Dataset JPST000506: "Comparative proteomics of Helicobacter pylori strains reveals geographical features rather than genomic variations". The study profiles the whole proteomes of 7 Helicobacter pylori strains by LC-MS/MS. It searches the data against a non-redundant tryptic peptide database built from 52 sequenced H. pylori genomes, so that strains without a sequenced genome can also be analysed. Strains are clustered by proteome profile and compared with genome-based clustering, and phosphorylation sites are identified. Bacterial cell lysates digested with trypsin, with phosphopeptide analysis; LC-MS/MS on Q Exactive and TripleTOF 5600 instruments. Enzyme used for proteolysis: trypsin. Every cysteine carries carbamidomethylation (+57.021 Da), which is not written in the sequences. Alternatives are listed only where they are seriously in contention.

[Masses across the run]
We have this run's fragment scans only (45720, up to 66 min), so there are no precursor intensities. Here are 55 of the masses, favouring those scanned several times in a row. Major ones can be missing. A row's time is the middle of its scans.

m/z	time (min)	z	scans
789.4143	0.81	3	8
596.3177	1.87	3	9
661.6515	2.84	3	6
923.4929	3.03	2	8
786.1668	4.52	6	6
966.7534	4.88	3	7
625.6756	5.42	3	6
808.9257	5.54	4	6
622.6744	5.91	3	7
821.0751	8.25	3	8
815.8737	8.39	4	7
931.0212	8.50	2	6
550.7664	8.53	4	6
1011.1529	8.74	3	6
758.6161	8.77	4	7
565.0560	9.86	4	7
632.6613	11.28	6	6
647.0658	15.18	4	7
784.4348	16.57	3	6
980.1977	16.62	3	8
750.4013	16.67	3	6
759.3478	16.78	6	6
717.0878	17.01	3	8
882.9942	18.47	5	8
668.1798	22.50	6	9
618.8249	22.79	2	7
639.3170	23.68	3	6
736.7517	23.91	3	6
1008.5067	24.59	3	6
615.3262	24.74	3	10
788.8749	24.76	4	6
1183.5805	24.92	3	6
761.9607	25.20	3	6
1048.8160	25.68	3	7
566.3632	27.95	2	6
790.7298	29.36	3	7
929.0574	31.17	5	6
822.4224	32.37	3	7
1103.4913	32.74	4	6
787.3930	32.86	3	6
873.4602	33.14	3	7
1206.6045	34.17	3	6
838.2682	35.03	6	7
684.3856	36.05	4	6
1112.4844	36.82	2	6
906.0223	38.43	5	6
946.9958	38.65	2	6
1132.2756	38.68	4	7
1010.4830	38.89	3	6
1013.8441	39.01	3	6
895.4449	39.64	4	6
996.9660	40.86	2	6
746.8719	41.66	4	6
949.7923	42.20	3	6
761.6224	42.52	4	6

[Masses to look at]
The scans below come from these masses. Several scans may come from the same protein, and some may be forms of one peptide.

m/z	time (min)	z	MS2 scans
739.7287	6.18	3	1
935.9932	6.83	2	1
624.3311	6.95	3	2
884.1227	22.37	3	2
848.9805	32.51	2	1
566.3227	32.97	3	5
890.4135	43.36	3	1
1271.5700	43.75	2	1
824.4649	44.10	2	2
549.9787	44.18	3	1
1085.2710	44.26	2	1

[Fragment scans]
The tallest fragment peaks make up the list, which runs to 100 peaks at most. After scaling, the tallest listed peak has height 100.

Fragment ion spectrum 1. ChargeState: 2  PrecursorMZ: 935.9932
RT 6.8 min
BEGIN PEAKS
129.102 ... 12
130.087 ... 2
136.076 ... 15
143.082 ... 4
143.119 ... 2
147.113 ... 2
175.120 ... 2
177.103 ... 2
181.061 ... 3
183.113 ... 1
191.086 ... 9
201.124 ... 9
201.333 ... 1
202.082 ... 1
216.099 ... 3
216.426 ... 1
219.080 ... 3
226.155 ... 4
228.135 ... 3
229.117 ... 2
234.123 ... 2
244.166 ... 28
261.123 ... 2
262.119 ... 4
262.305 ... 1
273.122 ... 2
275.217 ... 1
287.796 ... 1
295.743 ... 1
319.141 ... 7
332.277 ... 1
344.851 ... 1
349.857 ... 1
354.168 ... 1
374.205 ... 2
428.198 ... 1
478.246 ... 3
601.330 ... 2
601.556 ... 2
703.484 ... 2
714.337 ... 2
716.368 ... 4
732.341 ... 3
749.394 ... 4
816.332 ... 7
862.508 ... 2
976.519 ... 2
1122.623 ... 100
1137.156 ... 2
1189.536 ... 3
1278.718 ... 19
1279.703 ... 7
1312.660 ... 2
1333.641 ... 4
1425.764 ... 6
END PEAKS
Fragment annotation: y1 (147.113); y7 (862.508); y9 (1122.623); y11 (1278.718); b2 (219.080); y1-H2O (129.102); y1-NH3 (130.087); b4-H2O (428.198); b7-NH3 (732.341); a2 (191.086); int LN (228.135); int NF-CO (234.123); int PY (261.123); int NF (262.119); int NFG (319.141); int PYLQVD (716.368); imm Y (136.076)
Peptide: SMLNFGVPYLQVDFLK
Est. probability: 90%
From: Tat pathway signal protein (C2R72_07680, A0A2T6VL26)

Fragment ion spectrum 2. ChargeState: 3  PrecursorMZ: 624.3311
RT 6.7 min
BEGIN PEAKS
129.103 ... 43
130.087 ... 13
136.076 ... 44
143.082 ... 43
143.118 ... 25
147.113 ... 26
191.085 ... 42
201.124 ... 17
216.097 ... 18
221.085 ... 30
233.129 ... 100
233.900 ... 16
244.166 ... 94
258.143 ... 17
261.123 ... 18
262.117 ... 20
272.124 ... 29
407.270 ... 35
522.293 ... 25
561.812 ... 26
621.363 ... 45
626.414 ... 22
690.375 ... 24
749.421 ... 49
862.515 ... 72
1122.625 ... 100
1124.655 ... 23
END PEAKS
The same neutral mass as scan 1, in a different charge state and at about the same time. Recurring here: that scan's y1, y7 and y9.
Fragment annotation: y1 (147.113); y3 (407.270); y4 (522.293); y5 (621.363); y6 (749.421); y7 (862.515); y9 (1122.625); y9 2+ (561.812); y1-H2O (129.103); y1-NH3 (130.087); a2 (191.085); int PY-CO (233.129); int PY (261.123); int NF (262.117); imm Y (136.076)
Peptide: SMLNFGVPYLQVDFLK
Est. probability: 90%
From: Tat pathway signal protein (C2R72_07680, A0A2T6VL26)

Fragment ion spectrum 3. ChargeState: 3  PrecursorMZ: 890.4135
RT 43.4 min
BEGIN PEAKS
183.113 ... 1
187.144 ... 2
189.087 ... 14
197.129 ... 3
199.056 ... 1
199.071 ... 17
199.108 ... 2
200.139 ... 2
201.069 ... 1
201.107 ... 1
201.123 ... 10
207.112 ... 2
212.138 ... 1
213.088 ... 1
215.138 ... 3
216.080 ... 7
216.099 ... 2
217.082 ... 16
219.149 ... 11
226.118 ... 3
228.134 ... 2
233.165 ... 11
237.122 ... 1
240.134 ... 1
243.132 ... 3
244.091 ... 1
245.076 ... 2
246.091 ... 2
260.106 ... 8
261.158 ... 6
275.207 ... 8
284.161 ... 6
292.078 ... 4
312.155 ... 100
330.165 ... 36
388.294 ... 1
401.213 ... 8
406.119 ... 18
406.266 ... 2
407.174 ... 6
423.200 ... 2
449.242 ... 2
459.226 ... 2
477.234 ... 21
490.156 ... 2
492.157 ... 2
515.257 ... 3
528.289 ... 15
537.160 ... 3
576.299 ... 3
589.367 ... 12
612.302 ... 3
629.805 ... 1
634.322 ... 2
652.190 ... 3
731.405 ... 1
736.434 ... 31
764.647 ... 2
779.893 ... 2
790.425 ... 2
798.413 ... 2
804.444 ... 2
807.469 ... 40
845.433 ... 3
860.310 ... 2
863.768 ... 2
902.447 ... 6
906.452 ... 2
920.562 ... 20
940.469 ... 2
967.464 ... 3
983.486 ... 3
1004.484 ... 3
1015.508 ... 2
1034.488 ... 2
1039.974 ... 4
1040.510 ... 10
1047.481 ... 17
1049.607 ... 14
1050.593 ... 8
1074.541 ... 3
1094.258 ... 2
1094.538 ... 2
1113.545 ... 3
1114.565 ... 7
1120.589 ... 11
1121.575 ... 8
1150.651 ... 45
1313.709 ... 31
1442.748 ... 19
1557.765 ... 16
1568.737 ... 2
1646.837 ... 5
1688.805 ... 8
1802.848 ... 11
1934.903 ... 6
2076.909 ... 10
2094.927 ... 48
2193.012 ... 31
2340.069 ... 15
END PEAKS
Fragment annotation: y2 (275.207); y3 (388.294); y5 (589.367); y6 (736.434); y7 (807.469); y8 (920.562); y9 (1049.607); y10 (1150.651); y11 (1313.709); y12 (1442.748); y13 (1557.765); y14 (1688.805); y15 (1802.848); y16 2+ (967.464); y17 2+ (1047.481); y18 (2193.012); y19 (2340.069); b2 (217.082); b3 (330.165); b4 (477.234); b5 (576.299); y17-NH3 (2076.909); b2-H2O (199.071); b3-H2O (312.155); b4-H2O (459.226); a2 (189.087); a4 (449.242); int TL-CO (187.144); int TL-H2O (197.129); int NL-CO (200.139); int TL (215.138); int NL (228.134); int LF-CO (233.165); int EL (243.132); int DE (245.076); int MN (246.091); int VC (260.106); int LF (261.158); int CM (292.078); int CMN (406.119); int FVC (407.174); int NMDE (490.156); int MNMD (492.157); int CMNM (537.160)
Peptide: DTLFVCMNMDEYTELAFSNLKK
Est. probability: 99%
From: Large ribosomal subunit protein uL4 (rplD, P56032)

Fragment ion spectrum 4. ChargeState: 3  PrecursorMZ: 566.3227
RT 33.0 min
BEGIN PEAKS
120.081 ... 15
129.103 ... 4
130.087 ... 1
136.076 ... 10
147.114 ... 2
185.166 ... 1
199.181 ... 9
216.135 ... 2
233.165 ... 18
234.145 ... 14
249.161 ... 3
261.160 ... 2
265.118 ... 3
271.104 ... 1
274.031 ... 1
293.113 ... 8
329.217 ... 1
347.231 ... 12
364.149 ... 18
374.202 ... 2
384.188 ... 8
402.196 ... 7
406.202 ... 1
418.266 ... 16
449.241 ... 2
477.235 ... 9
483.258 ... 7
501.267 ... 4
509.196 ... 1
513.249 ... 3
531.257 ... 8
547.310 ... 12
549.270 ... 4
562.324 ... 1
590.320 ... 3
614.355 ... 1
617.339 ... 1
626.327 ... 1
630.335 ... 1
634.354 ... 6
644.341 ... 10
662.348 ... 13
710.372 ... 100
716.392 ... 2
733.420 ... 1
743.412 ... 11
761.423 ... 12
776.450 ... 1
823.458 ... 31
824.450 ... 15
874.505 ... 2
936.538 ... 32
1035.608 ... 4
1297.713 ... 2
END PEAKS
Fragment annotation: y1 (147.114); y2 (234.145); y3 (347.231); y4 (418.266); y5 (547.310); y6 (710.372); y7 (823.458); y8 (936.538); y9 (1035.608); b2 (261.160); b6 (549.270); b7 (662.348); b8 (761.423); b9 (874.505); y1-H2O (129.103); y1-NH3 (130.087); y2-H2O (216.135); y3-H2O (329.217); b6-H2O (531.257); b7-H2O (644.341); b8-H2O (743.412); a2 (233.165); a7 (634.354); a8 (733.420); int YE-CO (265.118); int YE (293.113); int YEA (364.149); int IYEA (477.235); imm F (120.081); imm Y (136.076)
Peptide: FLSGSGLVLIYEALSK
Est. probability: 99%
From: Glucokinase (glk, O25731)

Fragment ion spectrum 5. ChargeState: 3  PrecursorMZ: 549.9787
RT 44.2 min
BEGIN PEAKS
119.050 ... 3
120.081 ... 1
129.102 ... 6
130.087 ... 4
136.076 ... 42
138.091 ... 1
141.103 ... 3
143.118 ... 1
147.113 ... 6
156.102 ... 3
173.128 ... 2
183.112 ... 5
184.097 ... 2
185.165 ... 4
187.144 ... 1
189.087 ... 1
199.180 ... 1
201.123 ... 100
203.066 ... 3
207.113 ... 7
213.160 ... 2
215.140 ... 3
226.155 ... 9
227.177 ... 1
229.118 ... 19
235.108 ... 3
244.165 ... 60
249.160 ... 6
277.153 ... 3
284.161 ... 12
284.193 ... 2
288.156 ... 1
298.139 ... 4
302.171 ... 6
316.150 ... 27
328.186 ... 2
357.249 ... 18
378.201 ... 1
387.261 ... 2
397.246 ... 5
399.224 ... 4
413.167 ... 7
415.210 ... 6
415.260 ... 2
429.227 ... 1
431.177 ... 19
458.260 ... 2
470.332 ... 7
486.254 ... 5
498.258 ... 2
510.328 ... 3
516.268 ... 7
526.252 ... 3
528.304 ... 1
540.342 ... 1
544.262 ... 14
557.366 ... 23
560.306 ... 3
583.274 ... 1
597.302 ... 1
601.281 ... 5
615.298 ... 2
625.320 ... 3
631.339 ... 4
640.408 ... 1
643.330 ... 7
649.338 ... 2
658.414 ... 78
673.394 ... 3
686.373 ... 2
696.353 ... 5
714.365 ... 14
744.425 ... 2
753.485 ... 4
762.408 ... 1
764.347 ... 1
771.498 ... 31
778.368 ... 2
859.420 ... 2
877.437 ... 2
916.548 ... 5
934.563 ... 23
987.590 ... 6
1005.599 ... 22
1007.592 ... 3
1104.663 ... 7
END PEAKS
Fragment annotation: y1 (147.113); y2 (244.165); y3 (357.249); y4 (470.332); y5 (557.366); y6 (658.414); y7 (771.498); y8 (934.563); y9 (1005.599); y10 (1104.663); b2 (229.118); b3 (316.150); b4 (431.177); b5 (544.262); b6 (643.330); b7 (714.365); b8 (877.437); y1-H2O (129.102); y1-NH3 (130.087); y2-H2O (226.155); y5-NH3 (540.342); y6-H2O (640.408); y7-H2O (753.485); y8-H2O (916.548); y9-H2O (987.590); b3-H2O (298.139); b4-H2O (413.167); b5-H2O (526.252); b6-H2O (625.320); b7-H2O (696.353); b8-H2O (859.420); a2 (201.123); a3 (288.156); a5 (516.268); a7 (686.373); int IV-CO (185.165); int LT-CO (187.144); int TS (189.087); int IL-CO (199.180); int SD (203.066); int AY-CO (207.113); int IV (213.160); int LT (215.140); int IL (227.177); int AY (235.108); int YL-CO (249.160); int YL (277.153); int LTS-H2O (284.161); int LTS (302.171); int DIV (328.186); int YLT (378.201); int DIVA (399.224); imm Y (136.076)
Peptide: DLSDIVAYLTSILPK
Est. probability: 99%
From: Cytochrome C (C2842_07985, A0A1Q2S621)

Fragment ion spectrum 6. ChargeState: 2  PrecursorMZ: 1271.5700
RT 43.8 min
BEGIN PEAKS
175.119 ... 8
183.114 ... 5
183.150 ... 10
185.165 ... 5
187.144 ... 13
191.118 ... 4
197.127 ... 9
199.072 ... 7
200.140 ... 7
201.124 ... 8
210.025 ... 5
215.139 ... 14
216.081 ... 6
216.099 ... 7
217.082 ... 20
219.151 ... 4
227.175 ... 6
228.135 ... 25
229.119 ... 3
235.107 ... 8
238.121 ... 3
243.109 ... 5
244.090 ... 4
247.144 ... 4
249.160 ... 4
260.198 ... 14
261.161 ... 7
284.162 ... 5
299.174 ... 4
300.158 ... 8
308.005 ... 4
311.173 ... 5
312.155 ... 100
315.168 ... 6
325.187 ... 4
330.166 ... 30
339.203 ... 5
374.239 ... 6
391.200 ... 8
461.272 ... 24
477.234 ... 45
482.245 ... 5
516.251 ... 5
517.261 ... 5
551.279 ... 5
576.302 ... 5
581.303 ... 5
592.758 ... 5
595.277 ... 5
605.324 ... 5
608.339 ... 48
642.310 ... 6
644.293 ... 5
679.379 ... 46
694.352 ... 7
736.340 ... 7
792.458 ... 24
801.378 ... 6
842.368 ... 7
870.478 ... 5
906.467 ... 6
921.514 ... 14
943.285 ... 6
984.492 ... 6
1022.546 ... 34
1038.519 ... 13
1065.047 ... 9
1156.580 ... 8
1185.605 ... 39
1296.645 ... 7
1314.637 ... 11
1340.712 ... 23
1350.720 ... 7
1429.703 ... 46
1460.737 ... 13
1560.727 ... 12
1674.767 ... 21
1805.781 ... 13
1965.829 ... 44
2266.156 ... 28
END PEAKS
Fragment annotation: y2 (260.198); y3 (374.239); y4 (461.272); y5 (608.339); y6 (679.379); y7 (792.458); y8 (921.514); y9 (1022.546); y10 (1185.605); y11 (1314.637); y12 (1429.703); y13 (1560.727); y14 (1674.767); y15 (1805.781); y16 (1965.829); b2 (217.082); b3 (330.166); b4 (477.234); b5 (576.302); b6 (736.340); y11-H2O (1296.645); b2-H2O (199.072); b3-H2O (312.155); int TL-CO (187.144); int TL-H2O (197.127); int NL-CO (200.140); int TL (215.139); int FV-CO (219.151); int NL (228.135); int FS (235.107); int FV (247.144); int LF (261.161); int SNL (315.168)
Peptide: DTLFVCMNMDEYTELAFSNLK at M+1
Est. probability: 99%
From: Large ribosomal subunit protein uL4 (rplD, P56032)

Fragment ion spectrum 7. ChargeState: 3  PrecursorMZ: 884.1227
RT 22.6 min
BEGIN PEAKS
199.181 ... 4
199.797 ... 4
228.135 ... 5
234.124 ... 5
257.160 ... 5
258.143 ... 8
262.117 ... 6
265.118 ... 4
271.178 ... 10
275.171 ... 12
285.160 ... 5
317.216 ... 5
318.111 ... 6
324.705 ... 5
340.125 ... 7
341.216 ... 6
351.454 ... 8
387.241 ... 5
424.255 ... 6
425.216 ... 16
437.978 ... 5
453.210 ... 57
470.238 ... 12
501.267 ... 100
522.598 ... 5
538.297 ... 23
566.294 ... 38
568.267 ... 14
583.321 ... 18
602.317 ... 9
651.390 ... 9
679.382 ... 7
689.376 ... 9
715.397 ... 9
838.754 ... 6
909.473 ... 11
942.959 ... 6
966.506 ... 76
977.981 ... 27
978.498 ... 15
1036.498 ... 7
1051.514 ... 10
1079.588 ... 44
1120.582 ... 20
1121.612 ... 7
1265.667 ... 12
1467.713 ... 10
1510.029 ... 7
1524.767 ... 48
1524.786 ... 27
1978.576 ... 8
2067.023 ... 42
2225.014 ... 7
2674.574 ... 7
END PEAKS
Fragment annotation: y2 (275.171); y4 (501.267); y5 (602.317); y6 (715.397); y8 (909.473); y9 (966.506); y10 (1079.588); y12 (1265.667); y15 (1524.767); y19 2+ (977.981); b6 (470.238); b7 (583.321); y2-H2O (257.160); y2-NH3 (258.143); b6-NH3 (453.210); b7-NH3 (566.294); b8-NH3 (679.382); int NL (228.135); int ADM (318.111); int NLI (341.216)
Peptide: AGGLGNLIADMLGSDSVIGGHLTPEQK
Est. probability: 90%
From: Vacuolating cytotoxin autotransporter (vacA_4, A0AAD1DFG1)

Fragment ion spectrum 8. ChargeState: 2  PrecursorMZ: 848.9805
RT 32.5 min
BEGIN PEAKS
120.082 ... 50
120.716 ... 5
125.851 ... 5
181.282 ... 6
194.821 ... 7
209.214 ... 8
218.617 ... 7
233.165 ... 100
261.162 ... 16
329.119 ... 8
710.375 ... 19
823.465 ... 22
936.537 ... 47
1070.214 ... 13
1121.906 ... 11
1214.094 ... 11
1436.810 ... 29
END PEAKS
Same neutral mass as scan 4, at another charge and at about the same time. The peaks in common include scan 4's b2, y6, y7 and y8.
Fragment annotation: y6 (710.375); y7 (823.465); y8 (936.537); y14 (1436.810); b2 (261.162); a2 (233.165); imm F (120.082)
Peptide: FLSGSGLVLIYEALSK
Est. probability: 90%
From: Glucokinase (glk, O25731)

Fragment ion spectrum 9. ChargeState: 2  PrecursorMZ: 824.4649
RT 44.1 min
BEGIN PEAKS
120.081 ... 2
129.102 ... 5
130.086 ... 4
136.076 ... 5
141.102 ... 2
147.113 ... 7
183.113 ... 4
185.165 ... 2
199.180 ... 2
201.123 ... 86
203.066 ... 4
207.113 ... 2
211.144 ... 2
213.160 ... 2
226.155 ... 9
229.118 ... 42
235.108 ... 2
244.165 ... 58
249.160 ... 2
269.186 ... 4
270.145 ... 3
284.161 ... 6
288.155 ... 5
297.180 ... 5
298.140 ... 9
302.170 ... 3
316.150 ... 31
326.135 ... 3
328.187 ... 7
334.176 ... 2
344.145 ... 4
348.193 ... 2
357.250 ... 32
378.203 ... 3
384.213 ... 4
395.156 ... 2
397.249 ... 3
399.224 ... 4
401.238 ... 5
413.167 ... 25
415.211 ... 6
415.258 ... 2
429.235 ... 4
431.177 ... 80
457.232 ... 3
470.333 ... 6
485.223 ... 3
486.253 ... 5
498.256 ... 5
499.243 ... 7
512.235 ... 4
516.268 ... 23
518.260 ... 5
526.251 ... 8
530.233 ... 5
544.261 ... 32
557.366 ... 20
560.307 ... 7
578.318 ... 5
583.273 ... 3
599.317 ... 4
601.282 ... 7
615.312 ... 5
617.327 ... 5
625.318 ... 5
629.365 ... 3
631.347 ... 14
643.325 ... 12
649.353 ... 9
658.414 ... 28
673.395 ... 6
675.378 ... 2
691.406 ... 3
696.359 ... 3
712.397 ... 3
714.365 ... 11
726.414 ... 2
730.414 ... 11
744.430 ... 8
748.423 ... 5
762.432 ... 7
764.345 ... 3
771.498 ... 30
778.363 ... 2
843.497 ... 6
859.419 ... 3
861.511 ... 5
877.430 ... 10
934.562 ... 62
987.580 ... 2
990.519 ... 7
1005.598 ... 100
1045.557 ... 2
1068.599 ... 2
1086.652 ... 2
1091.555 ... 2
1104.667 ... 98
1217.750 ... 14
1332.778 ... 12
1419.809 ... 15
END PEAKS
The same neutral mass as scan 5, at another charge and at about the same time. Shared peaks include that scan's y3, y4, y5, y6, y7, y8, y9 and y10.
Fragment annotation: y1 (147.113); y2 (244.165); y3 (357.250); y4 (470.333); y5 (557.366); y6 (658.414); y7 (771.498); y8 (934.562); y9 (1005.598); y10 (1104.667); y11 (1217.750); y12 (1332.778); y13 (1419.809); b2 (229.118); b3 (316.150); b4 (431.177); b5 (544.261); b6 (643.325); b7 (714.365); b8 (877.430); b9 (990.519); b10 (1091.555); y1-H2O (129.102); y1-NH3 (130.086); y2-H2O (226.155); y9-H2O (987.580); y10-H2O (1086.652); b3-H2O (298.140); b4-H2O (413.167); b5-H2O (526.251); b6-H2O (625.318); b7-H2O (696.359); b8-H2O (859.419); a2 (201.123); a3 (288.155); a5 (516.268); int IV-CO (185.165); int SD (203.066); int AY-CO (207.113); int LP (211.144); int IV (213.160); int AY (235.108); int LTS-H2O (284.161); int LTS (302.170); int DIV (328.187); int VAY (334.176); int AYL (348.193); int YLT (378.203); int DIVA (399.224); int LTSI (415.258); int LSDI (429.235); imm Y (136.076)
Peptide: DLSDIVAYLTSILPK
Est. probability: 99%
From: Cytochrome C (C2842_07985, A0A1Q2S621)

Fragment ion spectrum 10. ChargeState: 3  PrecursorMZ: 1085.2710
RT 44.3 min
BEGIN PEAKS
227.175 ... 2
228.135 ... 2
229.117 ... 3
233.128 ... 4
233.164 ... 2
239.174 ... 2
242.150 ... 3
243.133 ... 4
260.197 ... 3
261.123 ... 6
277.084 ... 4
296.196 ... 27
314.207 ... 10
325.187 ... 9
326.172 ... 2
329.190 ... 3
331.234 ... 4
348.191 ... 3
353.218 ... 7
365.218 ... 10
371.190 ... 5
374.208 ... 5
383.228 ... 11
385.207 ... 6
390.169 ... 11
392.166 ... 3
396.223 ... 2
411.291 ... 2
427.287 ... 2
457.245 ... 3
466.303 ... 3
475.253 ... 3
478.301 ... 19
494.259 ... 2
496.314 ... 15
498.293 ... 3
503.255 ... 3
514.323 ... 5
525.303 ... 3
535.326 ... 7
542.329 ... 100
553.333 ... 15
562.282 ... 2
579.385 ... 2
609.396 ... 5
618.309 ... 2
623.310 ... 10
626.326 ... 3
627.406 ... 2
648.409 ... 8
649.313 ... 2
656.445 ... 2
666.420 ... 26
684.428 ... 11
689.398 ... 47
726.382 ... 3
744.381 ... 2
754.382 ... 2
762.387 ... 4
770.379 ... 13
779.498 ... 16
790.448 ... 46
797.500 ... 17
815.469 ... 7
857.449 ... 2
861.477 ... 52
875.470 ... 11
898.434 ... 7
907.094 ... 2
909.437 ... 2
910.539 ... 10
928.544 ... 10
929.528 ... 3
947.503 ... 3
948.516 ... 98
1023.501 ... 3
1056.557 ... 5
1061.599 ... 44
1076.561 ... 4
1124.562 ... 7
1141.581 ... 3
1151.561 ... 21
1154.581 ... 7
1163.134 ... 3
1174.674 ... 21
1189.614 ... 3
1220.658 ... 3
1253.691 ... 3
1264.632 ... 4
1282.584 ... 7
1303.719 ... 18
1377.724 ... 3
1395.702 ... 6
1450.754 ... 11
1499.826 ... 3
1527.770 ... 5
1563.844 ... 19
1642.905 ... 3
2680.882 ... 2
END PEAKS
Fragment annotation: y3 (331.234); y5 (542.329); y6 (689.398); y7 (790.448); y8 (861.477); y9 (948.516); y10 (1061.599); y11 (1174.674); y12 (1303.719); y13 (1450.754); y14 (1563.844); y21 2+ (1163.134); b3 (314.207); b4 (427.287); b5 (514.323); b6 (627.406); b7 (684.428); b8 (797.500); b9 (928.544); y5-NH3 (525.303); b3-H2O (296.196); b5-H2O (496.314); b6-H2O (609.396); b7-H2O (666.420); b8-H2O (779.498); b9-H2O (910.539); int II (227.175); int NL (228.135); int PY-CO (233.128); int EL (243.133); int PY (261.123); int M[Oxidation]E (277.084); int PNL (325.187); int PYI (374.208); int IM[Oxidation]E (390.169); int MPY (392.166); int PNLA (396.223); int PYIT (475.253); int IIM[Oxidation]E (503.255); int PYITSS (649.313)
Peptide: LSIISLGIMPYITSSIIM[Oxidation]ELLSATFPNLAK at M+1
Est. probability: 98%
From: Protein translocase subunit SecY (secY, O25879)

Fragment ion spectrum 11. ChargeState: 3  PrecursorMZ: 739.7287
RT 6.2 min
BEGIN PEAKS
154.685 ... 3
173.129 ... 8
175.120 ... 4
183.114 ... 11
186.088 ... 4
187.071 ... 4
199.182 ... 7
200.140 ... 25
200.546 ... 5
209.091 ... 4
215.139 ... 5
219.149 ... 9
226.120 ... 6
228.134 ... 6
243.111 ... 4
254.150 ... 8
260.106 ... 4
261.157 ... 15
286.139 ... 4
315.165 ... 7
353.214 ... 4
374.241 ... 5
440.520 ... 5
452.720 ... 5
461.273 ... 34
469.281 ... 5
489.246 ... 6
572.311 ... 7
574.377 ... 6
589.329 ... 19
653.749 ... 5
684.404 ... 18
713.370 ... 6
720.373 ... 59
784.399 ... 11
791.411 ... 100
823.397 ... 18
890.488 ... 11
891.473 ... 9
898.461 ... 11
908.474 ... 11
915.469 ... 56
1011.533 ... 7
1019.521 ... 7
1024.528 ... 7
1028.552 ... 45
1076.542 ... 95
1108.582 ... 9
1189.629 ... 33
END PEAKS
Fragment annotation: y2 (261.157); y3 (374.241); y4 (461.273); y5 (589.329); y6 (720.373); y7 (791.411); y9 (1019.521); y10 (1076.542); y11 (1189.629); b4 (489.246); b9 (915.469); b10 (1028.552); y5-NH3 (572.311); b7-NH3 (713.370); b8-NH3 (784.399); b10-NH3 (1011.533); a2 (219.149); int AN (186.088); int GE (187.071); int NI-CO (200.140); int NI (228.134); int NQ (243.111); int MQ (260.106); int GEV (286.139); int SIN (315.165)
Peptide: VFNQAGLANILGEVAMQSINK
Est. probability: 99%
From: Vacuolating cytotoxin autotransporter (vacA_4, A0AAD1DFG1)

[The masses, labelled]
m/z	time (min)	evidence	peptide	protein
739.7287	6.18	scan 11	VFNQAGLANILGEVAMQSINK	Vacuolating cytotoxin autotransporter (A0AAD1DFG1)
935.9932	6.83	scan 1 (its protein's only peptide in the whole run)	SMLNFGVPYLQVDFLK	Tat pathway signal protein (A0A2T6VL26) (rests on one peptide)
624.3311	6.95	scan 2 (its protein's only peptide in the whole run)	SMLNFGVPYLQVDFLK	Tat pathway signal protein (A0A2T6VL26) (rests on one peptide)
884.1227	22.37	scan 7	AGGLGNLIADMLGSDSVIGGHLTPEQK	Vacuolating cytotoxin autotransporter (A0AAD1DFG1)
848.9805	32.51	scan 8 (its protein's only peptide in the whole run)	FLSGSGLVLIYEALSK	glk (rests on one peptide)
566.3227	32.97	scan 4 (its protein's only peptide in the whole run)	FLSGSGLVLIYEALSK	glk (rests on one peptide)
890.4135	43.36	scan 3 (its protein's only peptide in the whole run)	DTLFVCMNMDEYTELAFSNLKK	rplD (rests on one peptide)
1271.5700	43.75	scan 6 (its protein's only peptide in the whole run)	DTLFVCMNMDEYTELAFSNLK at M+1	rplD (rests on one peptide)
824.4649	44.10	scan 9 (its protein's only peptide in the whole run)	DLSDIVAYLTSILPK	Cytochrome C (A0A1Q2S621) (rests on one peptide)
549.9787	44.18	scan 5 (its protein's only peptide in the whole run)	DLSDIVAYLTSILPK	Cytochrome C (A0A1Q2S621) (rests on one peptide)
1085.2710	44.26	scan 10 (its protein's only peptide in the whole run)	LSIISLGIMPYITSSIIM[Oxidation]ELLSATFPNLAK at M+1	secY (rests on one peptide)

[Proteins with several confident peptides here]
- Scans 3 and 6: 2 peptides of Large ribosomal subunit protein uL4 (rplD, P56032). These scans cover residues 157-178 of its 215 residues.
- Scans 7 and 11: 2 peptides of Vacuolating cytotoxin autotransporter (vacA_4, A0AAD1DFG1). These scans cover residues 1872-1919 of its 2901 residues.